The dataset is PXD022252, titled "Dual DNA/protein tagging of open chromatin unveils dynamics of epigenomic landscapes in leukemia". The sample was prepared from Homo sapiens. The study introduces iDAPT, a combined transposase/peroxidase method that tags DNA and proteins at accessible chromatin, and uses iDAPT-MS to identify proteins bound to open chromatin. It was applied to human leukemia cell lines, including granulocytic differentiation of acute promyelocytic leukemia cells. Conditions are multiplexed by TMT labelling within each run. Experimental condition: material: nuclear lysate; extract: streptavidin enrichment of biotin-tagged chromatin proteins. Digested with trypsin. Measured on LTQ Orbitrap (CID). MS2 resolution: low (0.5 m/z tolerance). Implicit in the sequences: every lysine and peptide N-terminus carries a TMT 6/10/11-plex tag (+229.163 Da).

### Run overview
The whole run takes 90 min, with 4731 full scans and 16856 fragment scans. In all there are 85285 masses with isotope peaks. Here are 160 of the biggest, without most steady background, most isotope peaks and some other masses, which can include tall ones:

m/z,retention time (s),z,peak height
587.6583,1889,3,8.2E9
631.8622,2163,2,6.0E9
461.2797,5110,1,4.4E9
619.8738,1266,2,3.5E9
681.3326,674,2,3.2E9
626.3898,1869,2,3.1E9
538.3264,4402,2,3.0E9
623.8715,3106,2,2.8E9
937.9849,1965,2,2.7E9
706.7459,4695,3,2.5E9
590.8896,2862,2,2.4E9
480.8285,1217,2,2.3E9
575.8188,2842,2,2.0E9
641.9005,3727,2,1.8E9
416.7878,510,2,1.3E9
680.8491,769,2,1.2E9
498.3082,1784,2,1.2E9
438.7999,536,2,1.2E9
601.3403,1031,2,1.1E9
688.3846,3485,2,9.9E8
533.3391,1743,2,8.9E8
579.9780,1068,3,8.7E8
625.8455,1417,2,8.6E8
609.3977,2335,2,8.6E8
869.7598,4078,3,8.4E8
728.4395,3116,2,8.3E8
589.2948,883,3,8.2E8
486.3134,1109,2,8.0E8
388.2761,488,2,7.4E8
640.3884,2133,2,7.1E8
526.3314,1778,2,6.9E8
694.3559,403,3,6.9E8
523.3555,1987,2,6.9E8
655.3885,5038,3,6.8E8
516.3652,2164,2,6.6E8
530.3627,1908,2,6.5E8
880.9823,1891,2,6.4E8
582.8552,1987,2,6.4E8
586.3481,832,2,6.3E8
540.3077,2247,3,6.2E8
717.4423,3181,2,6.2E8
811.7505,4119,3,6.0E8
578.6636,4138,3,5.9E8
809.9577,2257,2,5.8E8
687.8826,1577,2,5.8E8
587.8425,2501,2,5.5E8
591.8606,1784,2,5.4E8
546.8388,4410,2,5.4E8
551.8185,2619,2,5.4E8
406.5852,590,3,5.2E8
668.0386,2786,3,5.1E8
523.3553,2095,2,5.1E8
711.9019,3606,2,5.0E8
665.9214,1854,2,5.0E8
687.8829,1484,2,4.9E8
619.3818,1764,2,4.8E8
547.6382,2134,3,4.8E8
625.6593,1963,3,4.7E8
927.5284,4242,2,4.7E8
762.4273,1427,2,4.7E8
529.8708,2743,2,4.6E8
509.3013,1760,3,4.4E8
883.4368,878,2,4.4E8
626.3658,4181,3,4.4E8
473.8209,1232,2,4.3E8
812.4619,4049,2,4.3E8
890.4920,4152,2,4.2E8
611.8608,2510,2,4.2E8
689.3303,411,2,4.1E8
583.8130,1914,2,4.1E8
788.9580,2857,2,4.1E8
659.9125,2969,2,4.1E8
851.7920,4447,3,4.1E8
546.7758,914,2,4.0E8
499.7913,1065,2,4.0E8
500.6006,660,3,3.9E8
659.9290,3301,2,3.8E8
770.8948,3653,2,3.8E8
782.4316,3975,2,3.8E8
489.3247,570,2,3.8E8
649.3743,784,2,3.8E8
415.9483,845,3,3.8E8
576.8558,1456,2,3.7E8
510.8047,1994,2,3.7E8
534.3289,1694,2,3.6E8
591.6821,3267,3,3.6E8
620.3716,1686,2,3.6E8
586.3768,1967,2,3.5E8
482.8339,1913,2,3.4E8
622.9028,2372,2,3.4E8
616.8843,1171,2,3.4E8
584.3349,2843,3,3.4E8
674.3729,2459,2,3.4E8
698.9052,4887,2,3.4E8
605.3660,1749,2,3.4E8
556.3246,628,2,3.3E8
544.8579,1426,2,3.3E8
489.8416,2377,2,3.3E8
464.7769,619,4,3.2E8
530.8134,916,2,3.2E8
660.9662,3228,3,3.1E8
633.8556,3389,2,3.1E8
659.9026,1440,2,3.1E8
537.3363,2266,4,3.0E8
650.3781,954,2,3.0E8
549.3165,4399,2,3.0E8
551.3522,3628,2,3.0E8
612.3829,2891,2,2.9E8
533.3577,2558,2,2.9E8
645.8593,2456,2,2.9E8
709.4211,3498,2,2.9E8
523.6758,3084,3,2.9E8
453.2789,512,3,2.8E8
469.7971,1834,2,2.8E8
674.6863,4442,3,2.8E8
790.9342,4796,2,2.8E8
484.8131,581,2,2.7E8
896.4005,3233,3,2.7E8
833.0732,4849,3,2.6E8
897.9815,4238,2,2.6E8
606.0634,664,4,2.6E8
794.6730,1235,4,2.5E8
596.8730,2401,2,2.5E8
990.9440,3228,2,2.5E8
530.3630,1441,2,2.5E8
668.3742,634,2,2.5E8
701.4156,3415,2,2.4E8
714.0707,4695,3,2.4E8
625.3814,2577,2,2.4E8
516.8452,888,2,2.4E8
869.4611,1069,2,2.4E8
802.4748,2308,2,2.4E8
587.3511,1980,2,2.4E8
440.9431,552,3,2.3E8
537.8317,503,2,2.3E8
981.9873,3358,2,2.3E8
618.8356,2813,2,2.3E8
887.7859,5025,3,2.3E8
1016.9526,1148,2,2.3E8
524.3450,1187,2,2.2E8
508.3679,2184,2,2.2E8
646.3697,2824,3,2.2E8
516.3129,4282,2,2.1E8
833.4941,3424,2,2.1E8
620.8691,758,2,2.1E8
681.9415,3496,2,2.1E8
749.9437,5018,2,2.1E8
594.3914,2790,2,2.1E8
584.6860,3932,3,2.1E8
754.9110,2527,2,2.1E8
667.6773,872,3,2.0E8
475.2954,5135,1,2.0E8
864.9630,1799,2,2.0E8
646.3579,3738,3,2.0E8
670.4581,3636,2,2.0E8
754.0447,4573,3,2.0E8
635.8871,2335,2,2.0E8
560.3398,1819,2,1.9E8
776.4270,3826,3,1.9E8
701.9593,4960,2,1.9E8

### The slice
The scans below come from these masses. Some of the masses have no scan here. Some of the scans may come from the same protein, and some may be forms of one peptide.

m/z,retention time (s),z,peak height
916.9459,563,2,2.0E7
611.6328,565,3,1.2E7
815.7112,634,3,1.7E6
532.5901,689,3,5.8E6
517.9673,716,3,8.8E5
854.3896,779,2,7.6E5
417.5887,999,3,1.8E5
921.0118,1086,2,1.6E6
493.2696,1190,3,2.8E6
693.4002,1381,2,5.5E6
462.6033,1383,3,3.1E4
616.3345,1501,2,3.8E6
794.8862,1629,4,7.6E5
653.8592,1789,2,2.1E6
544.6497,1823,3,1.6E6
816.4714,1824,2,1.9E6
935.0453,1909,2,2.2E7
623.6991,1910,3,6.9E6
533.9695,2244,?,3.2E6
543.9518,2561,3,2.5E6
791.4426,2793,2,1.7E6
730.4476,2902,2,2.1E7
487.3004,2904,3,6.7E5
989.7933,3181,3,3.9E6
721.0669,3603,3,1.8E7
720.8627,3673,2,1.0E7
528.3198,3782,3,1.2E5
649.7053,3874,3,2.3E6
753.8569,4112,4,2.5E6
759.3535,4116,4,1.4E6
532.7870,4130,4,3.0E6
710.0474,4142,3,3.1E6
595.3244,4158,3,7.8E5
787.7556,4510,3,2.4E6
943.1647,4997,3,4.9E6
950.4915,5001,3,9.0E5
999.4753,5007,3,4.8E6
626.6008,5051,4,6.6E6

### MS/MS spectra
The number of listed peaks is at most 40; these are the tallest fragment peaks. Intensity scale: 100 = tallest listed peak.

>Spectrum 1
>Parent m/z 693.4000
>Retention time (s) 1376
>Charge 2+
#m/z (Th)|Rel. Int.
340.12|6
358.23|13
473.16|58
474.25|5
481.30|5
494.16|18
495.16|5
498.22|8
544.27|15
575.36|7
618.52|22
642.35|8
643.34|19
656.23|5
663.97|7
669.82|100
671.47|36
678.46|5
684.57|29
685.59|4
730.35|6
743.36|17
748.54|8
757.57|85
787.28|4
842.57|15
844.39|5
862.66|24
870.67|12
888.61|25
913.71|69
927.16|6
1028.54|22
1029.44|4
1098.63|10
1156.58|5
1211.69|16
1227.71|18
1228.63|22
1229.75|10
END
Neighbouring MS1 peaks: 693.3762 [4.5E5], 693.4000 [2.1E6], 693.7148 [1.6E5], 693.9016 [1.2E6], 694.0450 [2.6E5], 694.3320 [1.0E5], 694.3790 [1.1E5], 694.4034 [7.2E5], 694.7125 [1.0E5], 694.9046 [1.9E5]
Assignments:
mz,ion
498.22,y4
656.23,y6
743.36,y7
842.57,y8
913.71,y9
1028.54,y10
358.23,b1
473.16,b2
544.27,b3
643.34,b4
730.35,b5
787.28,b6
888.61,b7
1098.63,b9
1211.69,b10
481.30,y4-NH3
684.57,precursor-H2O^2
474.25,b2 iso1
1029.44,y10 iso1
Plausible peptides: {"QDAVSGTPLLR": 0.99}

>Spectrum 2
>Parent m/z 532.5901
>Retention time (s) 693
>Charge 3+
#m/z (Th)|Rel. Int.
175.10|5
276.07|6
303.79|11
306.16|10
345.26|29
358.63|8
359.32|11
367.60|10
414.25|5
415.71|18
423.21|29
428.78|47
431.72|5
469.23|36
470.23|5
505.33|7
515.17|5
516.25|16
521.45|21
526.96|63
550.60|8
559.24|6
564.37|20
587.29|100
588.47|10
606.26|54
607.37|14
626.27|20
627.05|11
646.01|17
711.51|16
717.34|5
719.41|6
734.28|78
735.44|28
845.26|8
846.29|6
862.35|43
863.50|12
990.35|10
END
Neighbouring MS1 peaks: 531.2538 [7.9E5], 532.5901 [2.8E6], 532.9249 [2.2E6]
Assignments:
mz,ion
175.10,y1
306.16,y2
469.23,y3
606.26,y4
303.79,y4^2
734.28,y5
862.35,y6
505.33,y7^2
626.27,y10^2
345.26,b1
516.25,b3
587.29,b4
990.35,b7
564.37,b8^2
646.01,b9^2
711.51,b10^2
559.24,a4
358.63,b5-H2O^2 or y5-H2O^2
367.60,y5^2 or b5^2
526.96,precursor-H2O^3
470.23,y3 iso1
588.47,b4 iso1
607.37,y4 iso1
735.44,y5 iso1
863.50,y6 iso1
Plausible peptides: {"N(deam)GNAFQQHYMR": 0.98}

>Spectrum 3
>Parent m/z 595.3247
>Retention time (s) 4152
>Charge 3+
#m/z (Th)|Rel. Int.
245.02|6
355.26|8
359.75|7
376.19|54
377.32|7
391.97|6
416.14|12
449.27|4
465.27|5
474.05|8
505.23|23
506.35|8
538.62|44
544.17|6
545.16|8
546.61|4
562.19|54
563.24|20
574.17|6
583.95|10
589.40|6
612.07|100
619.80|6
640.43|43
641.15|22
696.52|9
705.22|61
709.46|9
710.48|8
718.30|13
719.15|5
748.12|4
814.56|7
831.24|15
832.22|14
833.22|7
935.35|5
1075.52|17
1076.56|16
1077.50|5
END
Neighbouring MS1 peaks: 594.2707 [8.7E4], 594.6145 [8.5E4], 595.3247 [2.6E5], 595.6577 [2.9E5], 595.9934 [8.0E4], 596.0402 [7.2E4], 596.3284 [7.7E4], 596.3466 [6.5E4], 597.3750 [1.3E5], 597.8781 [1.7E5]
Assignments: -
Plausible peptides: no confident match

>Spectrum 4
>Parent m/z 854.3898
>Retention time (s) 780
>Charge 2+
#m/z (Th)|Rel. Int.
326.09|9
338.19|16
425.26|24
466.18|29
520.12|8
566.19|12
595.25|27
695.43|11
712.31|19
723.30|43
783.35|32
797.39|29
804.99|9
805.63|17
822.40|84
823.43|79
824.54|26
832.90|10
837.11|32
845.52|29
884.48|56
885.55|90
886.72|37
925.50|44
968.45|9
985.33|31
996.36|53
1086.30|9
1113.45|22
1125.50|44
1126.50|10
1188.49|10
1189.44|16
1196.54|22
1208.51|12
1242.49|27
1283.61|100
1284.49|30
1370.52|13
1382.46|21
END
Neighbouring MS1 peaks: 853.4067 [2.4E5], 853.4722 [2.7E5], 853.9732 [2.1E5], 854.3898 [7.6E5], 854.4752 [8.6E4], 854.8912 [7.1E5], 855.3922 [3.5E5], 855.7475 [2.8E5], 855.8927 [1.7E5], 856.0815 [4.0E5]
Assignments: -
Plausible peptides: unidentified

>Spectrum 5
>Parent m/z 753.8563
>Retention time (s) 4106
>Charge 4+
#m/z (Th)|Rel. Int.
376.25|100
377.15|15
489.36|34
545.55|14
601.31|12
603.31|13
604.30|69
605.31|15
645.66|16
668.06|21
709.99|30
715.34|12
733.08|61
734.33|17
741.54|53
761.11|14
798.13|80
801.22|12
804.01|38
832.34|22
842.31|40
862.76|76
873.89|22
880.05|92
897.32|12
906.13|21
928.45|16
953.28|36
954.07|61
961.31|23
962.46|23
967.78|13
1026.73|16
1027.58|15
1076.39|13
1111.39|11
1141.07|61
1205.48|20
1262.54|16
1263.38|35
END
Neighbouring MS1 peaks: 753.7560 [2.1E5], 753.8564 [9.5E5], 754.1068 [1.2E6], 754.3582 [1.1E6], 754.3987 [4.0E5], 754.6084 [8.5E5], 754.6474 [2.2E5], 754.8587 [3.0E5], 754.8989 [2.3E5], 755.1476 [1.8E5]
Assignments:
mz,ion
376.25,y1
489.36,y2
604.30,y3
545.55,y7^2
709.99,y10^2
832.34,b6
961.31,b7
1076.39,b8
1205.48,b9
603.31,b9^2
741.54,b11^2
798.13,b12^2
862.76,b13^2
906.13,b14^2
1262.54,b20^2
715.34,y4-H2O
953.28,b15-H2O^2
897.32,b14-H2O^2 or b14-NH3^2
1026.73,y15^2 or b16^2
377.15,y1 iso1
605.31,y3 iso1
Plausible peptides: {"ATEDGEEDEEM(ox)IESIENLEDLK": 0.99}

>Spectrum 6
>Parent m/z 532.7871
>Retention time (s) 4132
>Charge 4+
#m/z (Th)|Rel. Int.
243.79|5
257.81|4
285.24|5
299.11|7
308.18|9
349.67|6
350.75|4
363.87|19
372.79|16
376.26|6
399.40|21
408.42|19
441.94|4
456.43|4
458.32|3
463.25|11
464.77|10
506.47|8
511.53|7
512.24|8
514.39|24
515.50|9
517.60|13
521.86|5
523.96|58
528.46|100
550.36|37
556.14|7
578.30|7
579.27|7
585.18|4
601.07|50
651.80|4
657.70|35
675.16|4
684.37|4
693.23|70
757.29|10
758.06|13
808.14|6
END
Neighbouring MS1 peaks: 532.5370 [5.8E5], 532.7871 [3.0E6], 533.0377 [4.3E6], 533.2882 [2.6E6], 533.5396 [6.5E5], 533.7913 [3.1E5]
Assignments:
mz,ion
376.26,y1
463.25,y2
578.30,y3
458.32,y6^2
550.36,y8^2
601.07,y9^2
657.70,y10^2
693.23,y11^2
757.29,y12^2
808.14,y13^2
514.39,b2
257.81,b2^2
308.18,b3^2
372.79,b4^2
408.42,b5^2
464.77,b6^2
528.46,precursor-H2O^4
Plausible peptides: {"FHTEALTALLSDDSK and a sodium ion in place of a proton (+21.982 Da), position not fixed by the fragments": 0.90}

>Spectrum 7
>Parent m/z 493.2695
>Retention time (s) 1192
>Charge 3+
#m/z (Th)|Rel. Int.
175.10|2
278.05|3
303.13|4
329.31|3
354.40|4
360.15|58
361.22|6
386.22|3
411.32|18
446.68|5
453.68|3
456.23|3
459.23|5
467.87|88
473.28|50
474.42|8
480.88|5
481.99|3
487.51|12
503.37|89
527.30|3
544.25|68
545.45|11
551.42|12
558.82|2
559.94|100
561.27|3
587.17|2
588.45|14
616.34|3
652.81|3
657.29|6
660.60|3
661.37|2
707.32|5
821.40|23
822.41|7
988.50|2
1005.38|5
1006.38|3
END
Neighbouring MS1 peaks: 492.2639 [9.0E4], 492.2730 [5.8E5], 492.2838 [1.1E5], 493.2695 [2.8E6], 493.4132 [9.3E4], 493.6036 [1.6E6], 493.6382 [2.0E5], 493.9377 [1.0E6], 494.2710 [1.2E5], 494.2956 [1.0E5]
Assignments:
mz,ion
175.10,y1
561.27,y5
821.40,y7
411.32,y7^2
1005.38,y9
503.37,y9^2
386.22,b1
473.28,b2
657.29,b4
459.23,b6^2
456.23,b2-NH3
487.51,precursor-H2O^3
474.42,b2 iso1
822.41,y7 iso1
1006.38,y9 iso1
Plausible peptides: {"RSSPYPTDVAR": 0.75, "RSSPPYTDVAR": 0.10}

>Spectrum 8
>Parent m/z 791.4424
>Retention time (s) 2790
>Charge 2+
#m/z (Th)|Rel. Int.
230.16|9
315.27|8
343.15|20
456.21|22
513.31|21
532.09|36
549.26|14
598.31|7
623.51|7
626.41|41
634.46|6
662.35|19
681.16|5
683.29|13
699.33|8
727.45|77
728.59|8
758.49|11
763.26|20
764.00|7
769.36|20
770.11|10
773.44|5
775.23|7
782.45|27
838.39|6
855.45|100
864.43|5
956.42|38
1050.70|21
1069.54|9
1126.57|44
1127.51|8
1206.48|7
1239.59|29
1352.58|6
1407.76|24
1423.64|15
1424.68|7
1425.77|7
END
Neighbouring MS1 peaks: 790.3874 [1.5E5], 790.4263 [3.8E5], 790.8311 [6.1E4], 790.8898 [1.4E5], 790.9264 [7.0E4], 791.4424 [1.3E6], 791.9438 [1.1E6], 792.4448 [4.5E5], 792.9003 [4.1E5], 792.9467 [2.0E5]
Assignments:
mz,ion
532.09,y6
758.49,y8
855.45,y9
956.42,y10
1069.54,y11
1126.57,y12
1239.59,y13
343.15,b1
456.21,b2
513.31,b3
626.41,b4
727.45,b5
1050.70,b8
1407.76,b13
838.39,y9-NH3
315.27,a1
598.31,a4
699.33,a5
782.45,precursor-H2O^2
728.59,b5 iso1
1127.51,y12 iso1
Plausible peptides: {"LLGLTPPEGGAGDR": 0.99}

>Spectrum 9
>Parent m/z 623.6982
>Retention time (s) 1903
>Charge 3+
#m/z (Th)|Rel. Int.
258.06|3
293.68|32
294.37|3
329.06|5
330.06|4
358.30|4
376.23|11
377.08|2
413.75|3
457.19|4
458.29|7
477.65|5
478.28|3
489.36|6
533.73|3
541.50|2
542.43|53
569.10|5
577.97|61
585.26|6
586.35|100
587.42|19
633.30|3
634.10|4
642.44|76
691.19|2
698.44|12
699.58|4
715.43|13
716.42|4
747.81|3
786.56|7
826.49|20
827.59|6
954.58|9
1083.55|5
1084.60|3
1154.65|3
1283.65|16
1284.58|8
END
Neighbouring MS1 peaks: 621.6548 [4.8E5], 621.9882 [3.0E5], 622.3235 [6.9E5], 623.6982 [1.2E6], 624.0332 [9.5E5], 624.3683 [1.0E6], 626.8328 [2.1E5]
Assignments:
mz,ion
376.23,y1
489.36,y2
586.35,y3
293.68,y3^2
715.43,y4
786.56,y5
458.29,y6^2
457.19,b2
585.26,b3
698.44,b4
826.49,b5
954.58,b6
1083.55,b7
542.43,b7^2
1154.65,b8
577.97,b8^2
1283.65,b9
642.44,b9^2
633.30,b9-H2O^2
377.08,y1 iso1
587.42,y3 iso1
699.58,b4 iso1
716.42,y4 iso1
827.59,b5 iso1
1084.60,b7 iso1
Plausible peptides: {"QVQLQQEAEPLK": 0.99}

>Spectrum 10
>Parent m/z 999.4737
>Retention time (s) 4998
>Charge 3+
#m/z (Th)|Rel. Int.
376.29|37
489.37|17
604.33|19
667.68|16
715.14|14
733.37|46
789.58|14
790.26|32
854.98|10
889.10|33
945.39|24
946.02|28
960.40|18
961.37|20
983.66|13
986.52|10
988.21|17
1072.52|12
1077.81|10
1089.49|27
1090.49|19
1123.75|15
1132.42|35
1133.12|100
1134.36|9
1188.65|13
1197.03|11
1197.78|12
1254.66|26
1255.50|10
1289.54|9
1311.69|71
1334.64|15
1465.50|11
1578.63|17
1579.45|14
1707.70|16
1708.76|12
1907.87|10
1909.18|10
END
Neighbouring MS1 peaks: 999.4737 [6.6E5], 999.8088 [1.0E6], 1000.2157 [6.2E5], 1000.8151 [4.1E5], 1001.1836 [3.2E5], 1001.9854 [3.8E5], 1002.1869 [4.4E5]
Compared with scan 5, the neutral mass is about 16.00 Da lighter. Shared peaks include scan 5's b7, y1, y2 and y3. Shifted by that mass, divided by the ion's charge: scan 5's b12^2 to 790.26, b20^2 to 1254.66.
Assignments:
mz,ion
376.29,y1
489.37,y2
604.33,y3
733.37,y4
960.40,y6
1089.49,y7
961.37,b7
1334.64,b10
1465.50,b11
1578.63,b12
790.26,b12^2
1707.70,b13
1907.87,b15
1132.42,b18^2
1197.03,b19^2
1254.66,b20^2
1072.52,y7-NH3
889.10,b14-H2O^2
945.39,b15-H2O^2
1123.75,b18-H2O^2
1090.49,y7 iso1
1579.45,b12 iso1
1708.76,b13 iso1
Plausible peptides: {"ATEDGEEDEEMIESIENLEDLK": 0.99}

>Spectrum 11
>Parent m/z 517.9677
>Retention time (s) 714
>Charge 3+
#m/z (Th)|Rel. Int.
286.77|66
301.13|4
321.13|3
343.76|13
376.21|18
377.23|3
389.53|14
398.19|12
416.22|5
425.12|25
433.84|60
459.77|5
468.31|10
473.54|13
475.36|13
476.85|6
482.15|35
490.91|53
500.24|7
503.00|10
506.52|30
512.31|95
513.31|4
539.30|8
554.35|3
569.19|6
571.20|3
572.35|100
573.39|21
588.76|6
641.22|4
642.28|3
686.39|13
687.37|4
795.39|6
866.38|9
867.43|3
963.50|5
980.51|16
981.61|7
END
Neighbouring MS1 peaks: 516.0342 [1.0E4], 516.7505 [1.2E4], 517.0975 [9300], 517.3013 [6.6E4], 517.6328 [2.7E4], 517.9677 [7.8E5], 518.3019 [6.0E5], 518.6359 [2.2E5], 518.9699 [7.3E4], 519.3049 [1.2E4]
Assignments:
mz,ion
376.21,y1
475.36,y2
572.35,y3
286.77,y3^2
686.39,y4
343.76,y4^2
301.13,b1
569.19,b4
795.39,b6
866.38,b7
433.84,b7^2
980.51,b8
490.91,b8^2
539.30,b9^2
588.76,b10^2
554.35,y3-H2O
963.50,b8-NH3
398.19,b2 or b6^2
377.23,y1 iso1
573.39,y3 iso1
687.37,y4 iso1
867.43,b7 iso1
981.61,b8 iso1
Plausible peptides: {"APNGPEANPVK": 0.99}

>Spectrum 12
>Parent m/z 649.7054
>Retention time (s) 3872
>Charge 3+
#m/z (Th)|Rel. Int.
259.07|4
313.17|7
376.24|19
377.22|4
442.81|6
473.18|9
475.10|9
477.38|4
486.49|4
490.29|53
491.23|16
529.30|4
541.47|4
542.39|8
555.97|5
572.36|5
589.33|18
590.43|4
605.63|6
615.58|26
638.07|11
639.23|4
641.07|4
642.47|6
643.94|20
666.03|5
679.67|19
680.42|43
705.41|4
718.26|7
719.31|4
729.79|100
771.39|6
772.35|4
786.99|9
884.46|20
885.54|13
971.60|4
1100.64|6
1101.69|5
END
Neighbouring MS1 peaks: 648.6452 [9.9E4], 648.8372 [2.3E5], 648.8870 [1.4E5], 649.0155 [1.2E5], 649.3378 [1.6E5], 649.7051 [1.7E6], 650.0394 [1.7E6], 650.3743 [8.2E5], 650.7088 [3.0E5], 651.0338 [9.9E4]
Assignments:
mz,ion
376.24,y1
490.29,y2
589.33,y3
718.26,y4
529.30,b3
642.47,b4
771.39,b5
884.46,b6
442.81,b6^2
971.60,b7
486.49,b7^2
1100.64,b8
615.58,b9^2
679.67,b10^2
729.79,b11^2
473.18,y2-NH3
572.36,y3-NH3
477.38,b7-H2O^2
643.94,precursor-H2O^3
377.22,y1 iso1
491.23,y2 iso1
590.43,y3 iso1
719.31,y4 iso1
772.35,b5 iso1
885.54,b6 iso1
Plausible peptides: {"SLVIEISEEEVNK": 0.99}

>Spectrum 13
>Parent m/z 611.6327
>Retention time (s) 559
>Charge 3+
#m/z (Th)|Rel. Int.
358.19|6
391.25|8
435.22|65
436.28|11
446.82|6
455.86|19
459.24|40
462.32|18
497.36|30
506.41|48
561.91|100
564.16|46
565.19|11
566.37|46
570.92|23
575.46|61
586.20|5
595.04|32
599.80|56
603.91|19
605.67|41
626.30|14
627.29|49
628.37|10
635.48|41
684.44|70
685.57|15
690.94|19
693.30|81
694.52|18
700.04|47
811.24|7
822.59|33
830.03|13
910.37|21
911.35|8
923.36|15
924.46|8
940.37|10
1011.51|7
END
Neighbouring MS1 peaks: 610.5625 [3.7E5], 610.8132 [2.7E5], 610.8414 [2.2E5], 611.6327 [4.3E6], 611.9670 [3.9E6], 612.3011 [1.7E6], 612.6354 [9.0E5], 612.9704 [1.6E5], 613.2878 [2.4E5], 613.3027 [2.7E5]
Assignments:
mz,ion
435.22,y3
564.16,y4
693.30,y5
923.36,y7
462.32,y7^2
575.46,y9^2
603.91,y10^2
358.19,b1
459.24,b2
627.29,b4
684.44,b5
391.25,b6^2
910.37,b7
455.86,b7^2
1011.51,b8
506.41,b8^2
570.92,b9^2
635.48,b10^2
700.04,b11^2
830.03,b13^2
446.82,b7-H2O^2
497.36,b8-H2O^2
561.91,b9-H2O^2
626.30,b10-H2O^2
690.94,b11-H2O^2
605.67,precursor-H2O^3
436.28,y3 iso1
565.19,y4 iso1
628.37,b4 iso1
685.57,b5 iso1
911.35,b7 iso1
924.46,y7 iso1
Plausible peptides: {"QTPAGPETEEEPYR": 0.99}

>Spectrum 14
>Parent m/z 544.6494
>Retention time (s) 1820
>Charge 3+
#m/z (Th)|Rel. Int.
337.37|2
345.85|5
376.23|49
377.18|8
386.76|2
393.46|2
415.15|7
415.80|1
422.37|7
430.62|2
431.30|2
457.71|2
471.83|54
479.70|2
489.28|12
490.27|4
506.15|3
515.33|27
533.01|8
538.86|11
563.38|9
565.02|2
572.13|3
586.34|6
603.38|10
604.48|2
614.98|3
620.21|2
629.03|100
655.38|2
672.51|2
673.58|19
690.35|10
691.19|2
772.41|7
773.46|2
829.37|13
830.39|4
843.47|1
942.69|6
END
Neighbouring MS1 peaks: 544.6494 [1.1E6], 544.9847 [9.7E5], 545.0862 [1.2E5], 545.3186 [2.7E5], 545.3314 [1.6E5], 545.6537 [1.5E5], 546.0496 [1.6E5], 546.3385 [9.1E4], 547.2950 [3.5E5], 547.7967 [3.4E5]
Assignments:
mz,ion
376.23,y1
489.28,y2
603.38,y3
690.35,y4
345.85,y4^2
430.62,y6^2
772.41,b5
829.37,b6
471.83,b7^2
515.33,b8^2
629.03,b10^2
586.34,y3-NH3
563.38,b9-H2O^2
538.86,precursor-H2O^3
377.18,y1 iso1
490.27,y2 iso1
604.48,y3 iso1
691.19,y4 iso1
773.46,b5 iso1
830.39,b6 iso1
Plausible peptides: {"ANEEVGISNLK": 0.99}

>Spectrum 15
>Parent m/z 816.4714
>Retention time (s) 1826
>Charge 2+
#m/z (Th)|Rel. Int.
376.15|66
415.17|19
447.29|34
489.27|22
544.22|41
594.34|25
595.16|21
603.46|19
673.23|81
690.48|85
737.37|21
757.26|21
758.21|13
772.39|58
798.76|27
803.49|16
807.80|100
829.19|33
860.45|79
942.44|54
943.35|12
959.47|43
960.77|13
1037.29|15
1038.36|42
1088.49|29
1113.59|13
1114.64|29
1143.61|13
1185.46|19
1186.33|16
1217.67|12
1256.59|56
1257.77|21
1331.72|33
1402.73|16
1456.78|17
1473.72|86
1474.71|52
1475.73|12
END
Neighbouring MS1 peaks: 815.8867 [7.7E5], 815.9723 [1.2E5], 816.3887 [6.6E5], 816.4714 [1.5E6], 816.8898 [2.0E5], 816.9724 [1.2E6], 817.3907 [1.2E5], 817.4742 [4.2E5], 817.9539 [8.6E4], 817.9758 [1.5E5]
Same neutral mass as scan 14, at another charge and at about the same time. Shared peaks include that scan's b5, y1, y2, y3 and y4.
Assignments:
mz,ion
376.15,y1
489.27,y2
603.46,y3
690.48,y4
803.49,y5
860.45,y6
959.47,y7
1088.49,y8
1217.67,y9
1331.72,y10
415.17,b2
544.22,b3
673.23,b4
772.39,b5
942.44,b7
1143.61,b9
1256.59,b10
807.80,precursor-H2O^2
943.35,b7 iso1
1257.77,b10 iso1
Plausible peptides: {"ANEEVGISNLK": 0.99}

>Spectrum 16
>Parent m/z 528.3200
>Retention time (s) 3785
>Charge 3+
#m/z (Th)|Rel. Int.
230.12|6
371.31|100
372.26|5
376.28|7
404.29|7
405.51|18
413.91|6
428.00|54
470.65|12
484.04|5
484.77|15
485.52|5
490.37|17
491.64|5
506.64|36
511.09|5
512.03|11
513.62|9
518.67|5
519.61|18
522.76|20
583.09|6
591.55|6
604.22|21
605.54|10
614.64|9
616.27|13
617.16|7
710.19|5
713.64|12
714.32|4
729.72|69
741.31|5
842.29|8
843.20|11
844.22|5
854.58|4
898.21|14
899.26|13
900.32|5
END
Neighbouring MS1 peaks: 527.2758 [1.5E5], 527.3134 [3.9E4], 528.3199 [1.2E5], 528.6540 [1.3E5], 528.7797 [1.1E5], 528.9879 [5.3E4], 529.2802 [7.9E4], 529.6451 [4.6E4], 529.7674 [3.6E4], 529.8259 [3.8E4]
Assignments:
mz,ion
616.27,y5
729.72,y6
842.29,y7
490.37,y8^2
404.29,b2
604.22,b4
741.31,b5
371.31,b5^2
854.58,b6
428.00,b6^2
484.77,b7^2
518.67,b8-H2O^2
376.28,a2
617.16,y5 iso1
Plausible peptides: {"SSTVHILSQLLR": 0.98}

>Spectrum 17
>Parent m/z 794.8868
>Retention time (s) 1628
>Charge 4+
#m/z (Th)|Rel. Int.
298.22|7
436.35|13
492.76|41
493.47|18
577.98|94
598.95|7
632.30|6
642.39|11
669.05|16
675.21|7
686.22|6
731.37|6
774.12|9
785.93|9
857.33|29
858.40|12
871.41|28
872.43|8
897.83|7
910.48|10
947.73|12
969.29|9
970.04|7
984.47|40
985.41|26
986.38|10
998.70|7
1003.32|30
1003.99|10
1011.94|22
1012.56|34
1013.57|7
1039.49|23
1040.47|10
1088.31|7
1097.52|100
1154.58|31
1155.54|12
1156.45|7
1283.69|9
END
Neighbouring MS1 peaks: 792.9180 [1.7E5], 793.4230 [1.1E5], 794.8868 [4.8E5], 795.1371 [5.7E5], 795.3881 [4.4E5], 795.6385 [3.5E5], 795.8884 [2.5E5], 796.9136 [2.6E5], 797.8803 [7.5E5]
Assignments:
mz,ion
857.33,y9
986.38,y10
1154.58,y12
577.98,y12^2
1283.69,y13
642.39,y13^2
871.41,b6
436.35,b6^2
984.47,b7
492.76,b7^2
897.83,b16^2
947.73,b17^2
1011.94,b18^2
969.29,y20^2 or y10-NH3
1039.49,y22-H2O^2 or y11-H2O
858.40,y9 iso1
872.43,b6 iso1
985.41,b7 iso1
1155.54,y12 iso1
Plausible peptides: {"QEQAGQLPTGGGPSQEVEPAEGPEEAAAGR": 0.90}

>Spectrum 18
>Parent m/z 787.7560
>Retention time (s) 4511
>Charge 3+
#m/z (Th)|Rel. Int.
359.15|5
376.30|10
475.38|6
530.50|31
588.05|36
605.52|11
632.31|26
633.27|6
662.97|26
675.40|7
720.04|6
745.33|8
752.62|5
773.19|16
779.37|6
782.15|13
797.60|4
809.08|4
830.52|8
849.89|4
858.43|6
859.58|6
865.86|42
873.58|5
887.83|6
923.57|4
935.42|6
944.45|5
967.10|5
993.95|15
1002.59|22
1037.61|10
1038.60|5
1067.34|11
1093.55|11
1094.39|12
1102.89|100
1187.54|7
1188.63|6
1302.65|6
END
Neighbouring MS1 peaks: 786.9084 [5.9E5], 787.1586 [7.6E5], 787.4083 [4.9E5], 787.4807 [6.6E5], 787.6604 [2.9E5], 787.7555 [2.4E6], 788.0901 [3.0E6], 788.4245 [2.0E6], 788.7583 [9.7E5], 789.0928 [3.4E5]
Assignments: -
Plausible peptides: unknown

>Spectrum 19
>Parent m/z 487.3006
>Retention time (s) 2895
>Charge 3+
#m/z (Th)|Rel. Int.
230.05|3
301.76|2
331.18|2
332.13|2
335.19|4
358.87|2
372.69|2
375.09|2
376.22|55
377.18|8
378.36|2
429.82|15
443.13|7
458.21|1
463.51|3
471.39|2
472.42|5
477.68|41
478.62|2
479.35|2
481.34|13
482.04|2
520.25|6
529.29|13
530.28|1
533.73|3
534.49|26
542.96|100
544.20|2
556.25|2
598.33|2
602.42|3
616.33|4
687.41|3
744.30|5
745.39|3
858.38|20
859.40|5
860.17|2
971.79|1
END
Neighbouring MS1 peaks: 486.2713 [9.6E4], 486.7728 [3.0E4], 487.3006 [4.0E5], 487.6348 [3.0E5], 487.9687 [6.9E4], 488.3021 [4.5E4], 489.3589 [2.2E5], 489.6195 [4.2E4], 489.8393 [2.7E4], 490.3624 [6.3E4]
Assignments:
mz,ion
376.22,y1
602.42,y3
358.87,y4^2
458.21,b2
529.29,b3
616.33,b4
687.41,b5
744.30,b6
372.69,b6^2
858.38,b7
429.82,b7^2
542.96,b9^2
471.39,y2-H2O
598.33,b4-H2O
335.19,b5-H2O^2
477.68,b8-H2O^2
481.34,precursor-H2O^3
377.18,y1 iso1
530.28,b3 iso1
859.40,b7 iso1
Plausible peptides: {"DLASAGNLLK": 0.99}

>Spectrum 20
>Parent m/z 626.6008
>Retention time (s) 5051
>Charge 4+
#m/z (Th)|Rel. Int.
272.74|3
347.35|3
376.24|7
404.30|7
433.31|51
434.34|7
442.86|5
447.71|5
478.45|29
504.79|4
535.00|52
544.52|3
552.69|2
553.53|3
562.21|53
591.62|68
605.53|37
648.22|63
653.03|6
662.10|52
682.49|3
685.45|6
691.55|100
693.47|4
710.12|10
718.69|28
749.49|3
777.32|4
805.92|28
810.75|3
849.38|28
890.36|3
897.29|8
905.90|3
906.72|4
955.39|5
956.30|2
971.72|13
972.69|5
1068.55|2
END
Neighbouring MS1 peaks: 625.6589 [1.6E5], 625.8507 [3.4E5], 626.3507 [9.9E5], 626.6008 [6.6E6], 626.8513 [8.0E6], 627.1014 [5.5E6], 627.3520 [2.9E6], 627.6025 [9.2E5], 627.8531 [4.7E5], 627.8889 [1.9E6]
Assignments:
mz,ion
376.24,y1
433.31,y2
562.21,y3
693.47,y4
347.35,y4^2
404.30,y5^2
447.71,y6^2
605.53,y9^2
662.10,y10^2
718.69,y11^2
810.75,y13^2
955.39,b7
478.45,b7^2
1068.55,b8
535.00,b8^2
591.62,b9^2
648.22,b10^2
691.55,b11^2
805.92,b13^2
849.38,b14^2
905.90,b15^2
971.72,b16^2
682.49,b11-H2O^2
434.34,y2 iso1
956.30,b7 iso1
Plausible peptides: {"LQN(deam)GLQALLISDLSNMEGK": 0.90}

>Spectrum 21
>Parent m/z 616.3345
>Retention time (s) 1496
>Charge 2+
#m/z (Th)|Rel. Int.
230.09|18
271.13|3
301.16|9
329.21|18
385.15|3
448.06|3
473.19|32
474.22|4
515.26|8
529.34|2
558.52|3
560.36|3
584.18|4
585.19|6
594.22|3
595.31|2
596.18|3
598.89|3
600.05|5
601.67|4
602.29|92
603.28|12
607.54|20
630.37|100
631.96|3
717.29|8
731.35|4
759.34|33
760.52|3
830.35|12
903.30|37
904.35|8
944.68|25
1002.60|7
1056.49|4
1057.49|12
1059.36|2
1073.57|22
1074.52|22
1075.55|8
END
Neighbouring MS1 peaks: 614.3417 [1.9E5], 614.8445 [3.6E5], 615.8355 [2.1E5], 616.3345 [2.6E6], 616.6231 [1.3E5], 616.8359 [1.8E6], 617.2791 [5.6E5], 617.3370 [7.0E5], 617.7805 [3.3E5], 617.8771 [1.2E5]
Assignments:
mz,ion
473.19,y4
602.29,y5
717.29,y6
903.30,y7
329.21,b1
515.26,b2
630.37,b3
759.34,b4
830.35,b5
1057.49,b7
271.13,y2-NH3
385.15,y3-NH3
584.18,y5-H2O
585.19,y5-NH3
301.16,a1
731.35,a4
607.54,precursor-H2O^2
474.22,y4 iso1
603.28,y5 iso1
760.52,b4 iso1
904.35,y7 iso1
Plausible peptides: {"VWDEANLR": 0.99}

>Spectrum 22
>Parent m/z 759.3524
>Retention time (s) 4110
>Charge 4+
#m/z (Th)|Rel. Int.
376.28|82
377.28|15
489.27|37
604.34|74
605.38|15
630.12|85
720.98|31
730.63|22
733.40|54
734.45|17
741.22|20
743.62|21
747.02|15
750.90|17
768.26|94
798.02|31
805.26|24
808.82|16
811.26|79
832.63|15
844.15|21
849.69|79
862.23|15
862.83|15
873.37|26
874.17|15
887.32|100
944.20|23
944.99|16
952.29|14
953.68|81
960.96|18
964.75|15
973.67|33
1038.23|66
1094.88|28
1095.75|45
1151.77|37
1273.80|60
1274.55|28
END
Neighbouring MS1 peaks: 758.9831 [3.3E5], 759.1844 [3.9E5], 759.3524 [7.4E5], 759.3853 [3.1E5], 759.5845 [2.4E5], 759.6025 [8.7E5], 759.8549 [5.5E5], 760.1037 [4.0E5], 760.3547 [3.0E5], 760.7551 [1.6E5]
Assignments:
mz,ion
376.28,y1
489.27,y2
604.34,y3
733.40,y4
720.98,y10^2
741.22,b11^2
798.02,b12^2
862.23,b13^2
1038.23,b16^2
1094.88,b17^2
1151.77,b18^2
1273.80,b20^2
953.68,b15-H2O^2
377.28,y1 iso1
605.38,y3 iso1
734.45,y4 iso1
Plausible peptides: {"ATEDGEEDEEM(ox)IESIENLEDLK with a sodium ion in place of a proton (+21.982 Da); the site is not settled": 0.40}

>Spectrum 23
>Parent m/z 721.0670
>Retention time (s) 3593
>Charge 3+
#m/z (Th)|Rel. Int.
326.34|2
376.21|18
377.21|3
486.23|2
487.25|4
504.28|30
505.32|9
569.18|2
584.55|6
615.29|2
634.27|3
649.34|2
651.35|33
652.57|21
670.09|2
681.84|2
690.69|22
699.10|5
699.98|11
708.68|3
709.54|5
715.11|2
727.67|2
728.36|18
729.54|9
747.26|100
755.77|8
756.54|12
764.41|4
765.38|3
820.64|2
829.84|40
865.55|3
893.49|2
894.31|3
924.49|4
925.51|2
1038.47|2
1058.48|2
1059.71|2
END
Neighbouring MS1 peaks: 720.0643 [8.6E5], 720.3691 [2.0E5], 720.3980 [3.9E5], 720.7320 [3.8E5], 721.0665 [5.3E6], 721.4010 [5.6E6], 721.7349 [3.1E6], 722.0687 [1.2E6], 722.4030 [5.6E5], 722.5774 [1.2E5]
Assignments:
mz,ion
376.21,y1
504.28,y2
651.35,y3
764.41,y4
865.55,y5
487.25,b2
615.29,b3
728.36,b4
924.49,b6
1038.47,b7
755.77,b11^2
829.84,b12^2
634.27,y3-NH3
690.69,b10-H2O^2 or b10-NH3^2
715.11,precursor-H2O^3
377.21,y1 iso1
505.32,y2 iso1
729.54,b4 iso1
925.51,b6 iso1
Plausible peptides: {"EQQLPVNEETLFQK": 0.99}

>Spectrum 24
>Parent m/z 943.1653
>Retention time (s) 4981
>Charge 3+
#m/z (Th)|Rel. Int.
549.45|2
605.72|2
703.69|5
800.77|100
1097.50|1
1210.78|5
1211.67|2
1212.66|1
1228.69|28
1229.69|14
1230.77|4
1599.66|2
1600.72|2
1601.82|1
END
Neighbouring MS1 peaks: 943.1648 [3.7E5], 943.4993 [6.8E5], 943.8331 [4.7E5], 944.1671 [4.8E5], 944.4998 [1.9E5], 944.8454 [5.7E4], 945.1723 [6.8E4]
Assignments:
mz,ion
703.69,y14^2
1599.66,y16
800.77,y16^2
1228.69,b9
1210.78,b9-H2O
1229.69,b9 iso1
1600.72,y16 iso1
Plausible peptides: {"SLEEILNSIPPPPPPAMTNEAGAPR": 0.60}

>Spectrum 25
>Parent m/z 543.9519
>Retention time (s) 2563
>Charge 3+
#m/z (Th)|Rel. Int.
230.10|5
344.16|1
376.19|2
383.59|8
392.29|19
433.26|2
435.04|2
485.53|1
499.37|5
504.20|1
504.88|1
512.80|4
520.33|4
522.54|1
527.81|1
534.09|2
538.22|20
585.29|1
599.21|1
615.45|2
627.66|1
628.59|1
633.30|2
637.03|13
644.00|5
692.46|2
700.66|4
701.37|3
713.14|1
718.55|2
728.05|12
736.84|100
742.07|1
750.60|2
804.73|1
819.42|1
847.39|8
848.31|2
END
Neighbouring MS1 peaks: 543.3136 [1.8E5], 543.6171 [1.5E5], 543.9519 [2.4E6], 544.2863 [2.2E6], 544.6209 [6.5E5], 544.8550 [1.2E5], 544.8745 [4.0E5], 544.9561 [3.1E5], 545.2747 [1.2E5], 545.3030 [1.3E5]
Assignments: -
Plausible peptides: no reliable match

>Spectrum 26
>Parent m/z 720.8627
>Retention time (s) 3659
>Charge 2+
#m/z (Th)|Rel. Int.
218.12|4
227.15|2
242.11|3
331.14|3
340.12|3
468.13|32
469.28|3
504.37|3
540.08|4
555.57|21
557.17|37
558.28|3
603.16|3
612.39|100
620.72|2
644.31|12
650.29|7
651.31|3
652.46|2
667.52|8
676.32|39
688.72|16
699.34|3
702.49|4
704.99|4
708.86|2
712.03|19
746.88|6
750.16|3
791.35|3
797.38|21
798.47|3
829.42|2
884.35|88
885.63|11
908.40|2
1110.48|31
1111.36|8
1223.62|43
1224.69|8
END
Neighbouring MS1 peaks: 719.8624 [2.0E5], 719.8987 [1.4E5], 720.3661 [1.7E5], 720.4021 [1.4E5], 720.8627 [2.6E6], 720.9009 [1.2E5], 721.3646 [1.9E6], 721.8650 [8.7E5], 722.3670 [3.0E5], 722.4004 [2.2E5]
Assignments:
mz,ion
218.12,y2
331.14,y3
557.17,y5
644.31,y6
791.35,y7
650.29,b4
797.38,b5
884.35,b6
1110.48,b8
1223.62,b9
712.03,precursor-H2O^2
558.28,y5 iso1
651.31,b4 iso1
798.47,b5 iso1
1111.36,b8 iso1
1224.69,b9 iso1
Plausible peptides: {"FGSEFSPELQA": 0.99}

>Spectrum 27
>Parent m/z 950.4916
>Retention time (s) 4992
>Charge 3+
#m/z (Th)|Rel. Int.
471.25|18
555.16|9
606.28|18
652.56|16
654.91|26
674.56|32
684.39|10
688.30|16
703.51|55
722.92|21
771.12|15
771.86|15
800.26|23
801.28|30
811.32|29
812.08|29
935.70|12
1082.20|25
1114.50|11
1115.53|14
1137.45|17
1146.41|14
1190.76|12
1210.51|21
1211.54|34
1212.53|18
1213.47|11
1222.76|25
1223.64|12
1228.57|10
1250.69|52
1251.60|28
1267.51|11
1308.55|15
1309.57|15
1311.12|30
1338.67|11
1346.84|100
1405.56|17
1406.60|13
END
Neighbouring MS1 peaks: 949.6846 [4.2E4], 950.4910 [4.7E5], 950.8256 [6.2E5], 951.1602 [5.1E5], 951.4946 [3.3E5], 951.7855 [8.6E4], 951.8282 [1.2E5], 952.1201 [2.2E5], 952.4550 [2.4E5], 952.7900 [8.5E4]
Assignments: -
Plausible peptides: no peptide assigned

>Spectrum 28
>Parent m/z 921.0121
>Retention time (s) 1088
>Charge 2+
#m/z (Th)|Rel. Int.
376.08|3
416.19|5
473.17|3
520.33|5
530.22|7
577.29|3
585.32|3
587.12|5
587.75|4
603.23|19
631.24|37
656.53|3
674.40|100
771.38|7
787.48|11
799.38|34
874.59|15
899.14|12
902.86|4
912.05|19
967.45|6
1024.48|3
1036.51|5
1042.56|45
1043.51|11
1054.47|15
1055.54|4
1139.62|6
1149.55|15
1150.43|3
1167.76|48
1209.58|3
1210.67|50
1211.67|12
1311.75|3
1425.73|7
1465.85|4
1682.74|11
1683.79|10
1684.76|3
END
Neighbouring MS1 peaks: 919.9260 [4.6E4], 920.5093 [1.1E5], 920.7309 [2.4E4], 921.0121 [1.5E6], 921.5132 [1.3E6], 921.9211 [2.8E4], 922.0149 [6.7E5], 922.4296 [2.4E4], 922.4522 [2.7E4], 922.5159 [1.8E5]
Assignments:
mz,ion
520.33,y3
577.29,y4
674.40,y5
787.48,y6
874.59,y7
1042.56,y9
1210.67,y11
1311.75,y12
1425.73,y14
416.19,b2
530.22,b4
631.24,b5
799.38,b7
967.45,b9
1054.47,b10
1167.76,b11
1465.85,b15
1024.48,y9-H2O
1036.51,b10-H2O
1149.55,b11-H2O
603.23,a5
771.38,a7
1139.62,a11
912.05,precursor-H2O^2
1043.51,y9 iso1
1055.54,b10 iso1
1150.43,b11-H2O iso1
1211.67,y11 iso1
Plausible peptides: {"GEGGTPAPASLPGGSK": 0.99}

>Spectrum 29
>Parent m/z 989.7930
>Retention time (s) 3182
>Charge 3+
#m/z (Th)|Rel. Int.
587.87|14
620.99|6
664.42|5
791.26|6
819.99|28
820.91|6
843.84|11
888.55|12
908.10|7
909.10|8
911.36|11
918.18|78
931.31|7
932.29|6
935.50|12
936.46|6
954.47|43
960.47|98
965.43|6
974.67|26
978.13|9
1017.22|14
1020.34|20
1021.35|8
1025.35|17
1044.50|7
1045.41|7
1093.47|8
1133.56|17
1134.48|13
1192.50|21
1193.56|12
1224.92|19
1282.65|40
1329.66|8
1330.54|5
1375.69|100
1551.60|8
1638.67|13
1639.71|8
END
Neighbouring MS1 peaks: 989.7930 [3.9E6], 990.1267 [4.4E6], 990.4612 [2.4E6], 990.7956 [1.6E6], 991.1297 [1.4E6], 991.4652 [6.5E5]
Assignments:
mz,ion
791.26,y6
1020.34,y8
1133.56,y9
1329.66,y11
888.55,y15^2
1017.22,y18^2
935.50,b6
1093.47,b8
1192.50,b9
1551.60,b12
1638.67,b13
819.99,b13^2
918.18,b15^2
974.67,b16^2
1025.35,b17^2
1224.92,b20^2
909.10,b15-H2O^2
965.43,b16-H2O^2
936.46,b6 iso1
1021.35,y8 iso1
1134.48,y9 iso1
1193.56,b9 iso1
1330.54,y11 iso1
1639.71,b13 iso1
Plausible peptides: {"AVYDEQGTVDEDSPVLTQDRDWEA": 0.90}

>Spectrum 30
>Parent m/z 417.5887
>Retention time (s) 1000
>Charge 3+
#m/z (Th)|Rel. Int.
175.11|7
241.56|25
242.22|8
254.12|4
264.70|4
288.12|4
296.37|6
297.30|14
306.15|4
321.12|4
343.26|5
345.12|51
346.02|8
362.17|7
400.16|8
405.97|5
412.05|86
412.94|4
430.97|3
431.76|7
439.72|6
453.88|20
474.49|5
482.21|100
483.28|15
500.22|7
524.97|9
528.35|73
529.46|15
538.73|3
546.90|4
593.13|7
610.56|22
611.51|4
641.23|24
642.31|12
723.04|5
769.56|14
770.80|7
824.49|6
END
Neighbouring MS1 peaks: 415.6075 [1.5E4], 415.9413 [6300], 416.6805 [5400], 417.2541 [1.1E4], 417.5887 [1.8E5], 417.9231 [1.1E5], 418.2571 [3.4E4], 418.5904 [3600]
Assignments:
mz,ion
175.11,y1
288.12,y2
345.12,y3
241.56,y4^2
362.17,y6^2
343.26,b1
400.16,b2
528.35,b3
641.23,b4
769.56,b5
453.88,b6^2
538.73,b8^2
500.22,a3
482.21,y4 or b7^2
529.46,b3 iso1
642.31,b4 iso1
Plausible peptides: {"LGQLQHGLR": 0.99}

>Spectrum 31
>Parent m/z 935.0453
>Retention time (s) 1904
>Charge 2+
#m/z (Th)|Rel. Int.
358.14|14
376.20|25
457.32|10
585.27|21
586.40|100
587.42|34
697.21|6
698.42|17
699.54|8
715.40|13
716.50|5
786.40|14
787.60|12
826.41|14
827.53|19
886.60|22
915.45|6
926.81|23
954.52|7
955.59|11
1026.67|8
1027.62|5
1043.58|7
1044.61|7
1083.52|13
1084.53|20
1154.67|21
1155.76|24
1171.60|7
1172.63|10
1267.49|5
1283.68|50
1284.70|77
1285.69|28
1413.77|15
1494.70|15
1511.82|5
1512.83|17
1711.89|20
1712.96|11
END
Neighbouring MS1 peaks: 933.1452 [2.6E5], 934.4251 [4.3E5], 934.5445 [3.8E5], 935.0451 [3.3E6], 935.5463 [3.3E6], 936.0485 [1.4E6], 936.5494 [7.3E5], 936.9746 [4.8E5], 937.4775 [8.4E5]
Same neutral mass as scan 9, in a different charge state and at about the same time. The peaks in common include scan 9's b6, b7, b8, b9, y1, y3, y4 and y5.
Assignments:
mz,ion
376.20,y1
586.40,y3
715.40,y4
786.40,y5
915.45,y6
1043.58,y7
1171.60,y8
1284.70,y9
1511.82,y11
358.14,b1
457.32,b2
585.27,b3
698.42,b4
826.41,b5
954.52,b6
1083.52,b7
1154.67,b8
1283.68,b9
1026.67,y7-NH3
1494.70,y11-NH3
926.81,precursor-NH3^2
587.42,y3 iso1
699.54,b4 iso1
716.50,y4 iso1
1027.62,y7-NH3 iso1
1285.69,y9 iso1
Plausible peptides: {"QVQLQQEAEPLK": 0.99}

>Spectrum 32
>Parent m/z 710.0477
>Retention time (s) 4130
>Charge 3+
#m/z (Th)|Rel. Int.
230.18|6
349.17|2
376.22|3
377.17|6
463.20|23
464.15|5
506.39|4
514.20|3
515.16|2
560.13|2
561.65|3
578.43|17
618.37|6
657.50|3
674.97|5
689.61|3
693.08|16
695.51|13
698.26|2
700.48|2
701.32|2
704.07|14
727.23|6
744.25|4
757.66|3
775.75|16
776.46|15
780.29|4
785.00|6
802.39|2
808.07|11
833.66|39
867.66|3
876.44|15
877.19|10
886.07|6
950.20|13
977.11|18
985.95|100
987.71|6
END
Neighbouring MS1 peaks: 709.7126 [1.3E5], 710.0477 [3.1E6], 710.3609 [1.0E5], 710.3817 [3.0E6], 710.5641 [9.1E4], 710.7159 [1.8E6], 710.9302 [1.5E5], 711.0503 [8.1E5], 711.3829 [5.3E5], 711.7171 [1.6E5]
Assignments: -
Plausible peptides: no peptide assigned

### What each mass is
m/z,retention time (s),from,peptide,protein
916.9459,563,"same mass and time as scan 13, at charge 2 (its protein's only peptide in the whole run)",QTPAGPETEEEPYR,MTX1 (rests on one peptide)
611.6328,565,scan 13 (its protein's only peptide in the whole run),QTPAGPETEEEPYR,MTX1 (rests on one peptide)
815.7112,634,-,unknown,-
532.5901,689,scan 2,N(deam)GNAFQQHYMR,POGZ
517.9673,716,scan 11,APNGPEANPVK,PIEZO1
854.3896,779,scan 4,unknown,-
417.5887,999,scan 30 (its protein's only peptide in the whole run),LGQLQHGLR,KIZ (rests on one peptide)
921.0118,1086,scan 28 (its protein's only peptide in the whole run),GEGGTPAPASLPGGSK,ZNF385A (rests on one peptide)
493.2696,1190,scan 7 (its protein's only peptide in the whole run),RSSPYPTDVAR (uncertain),"OGDH (or a close relative), if the peptide is right (rests on one peptide)"
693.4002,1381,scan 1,QDAVSGTPLLR,PIEZO1
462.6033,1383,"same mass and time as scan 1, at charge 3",QDAVSGTPLLR,PIEZO1
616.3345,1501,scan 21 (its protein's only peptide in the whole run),VWDEANLR,SDSL (rests on one peptide)
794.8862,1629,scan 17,QEQAGQLPTGGGPSQEVEPAEGPEEAAAGR,PIEZO1
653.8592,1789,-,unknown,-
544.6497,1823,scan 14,ANEEVGISNLK,CSPP1
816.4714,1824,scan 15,ANEEVGISNLK,CSPP1
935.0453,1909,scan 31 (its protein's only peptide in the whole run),QVQLQQEAEPLK,CIZ1 (rests on one peptide)
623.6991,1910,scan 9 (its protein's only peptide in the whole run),QVQLQQEAEPLK,CIZ1 (rests on one peptide)
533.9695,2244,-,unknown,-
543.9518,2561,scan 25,unknown,-
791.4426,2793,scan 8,LLGLTPPEGGAGDR,NOL12
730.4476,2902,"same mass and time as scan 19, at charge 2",DLASAGNLLK,SPTA1
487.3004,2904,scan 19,DLASAGNLLK,SPTA1
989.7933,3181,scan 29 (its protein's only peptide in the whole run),AVYDEQGTVDEDSPVLTQDRDWEA,DNAJC9 (rests on one peptide)
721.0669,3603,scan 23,EQQLPVNEETLFQK,POGZ
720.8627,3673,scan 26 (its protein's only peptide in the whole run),FGSEFSPELQA,"Hemoglobin fetal subunit beta (P02081) of Bos taurus (or a close relative), a contaminant (rests on one peptide)"
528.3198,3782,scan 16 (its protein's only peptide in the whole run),SSTVHILSQLLR,TTF2 (rests on one peptide)
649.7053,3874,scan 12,SLVIEISEEEVNK,SMC4
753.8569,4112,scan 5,ATEDGEEDEEM(ox)IESIENLEDLK,MCM2
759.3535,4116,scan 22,ATEDGEEDEEM(ox)IESIENLEDLK with a sodium ion in place of a proton (+21.982 Da); the site is not settled (only a guess),"MCM2, if the peptide is right"
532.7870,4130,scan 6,FHTEALTALLSDDSK with a sodium ion in place of a proton (+21.982 Da); the site is not settled,ETF1
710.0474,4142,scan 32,unknown,-
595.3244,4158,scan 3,unknown,-
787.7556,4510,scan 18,unknown,-
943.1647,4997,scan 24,SLEEILNSIPPPPPPAMTNEAGAPR (uncertain),"SMC4, if the peptide is right"
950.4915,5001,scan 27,unknown,-
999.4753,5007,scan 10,ATEDGEEDEEMIESIENLEDLK,MCM2
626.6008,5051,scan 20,LQN(deam)GLQALLISDLSNMEGK,NRDC

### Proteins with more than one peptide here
- Scans 1, 11 and 17: 3 peptides of Piezo-type mechanosensitive ion channel component 1 (PIEZO1, Q92508). These scans cover residues 728-738, 1471-1500 and 2362-2372 of its 2521 residues.
- Scans 2 and 23: 2 peptides of Pogo transposable element with ZNF domain (POGZ, Q7Z3K3). These scans cover residues 630-640 and 1040-1053 of its 1410 residues.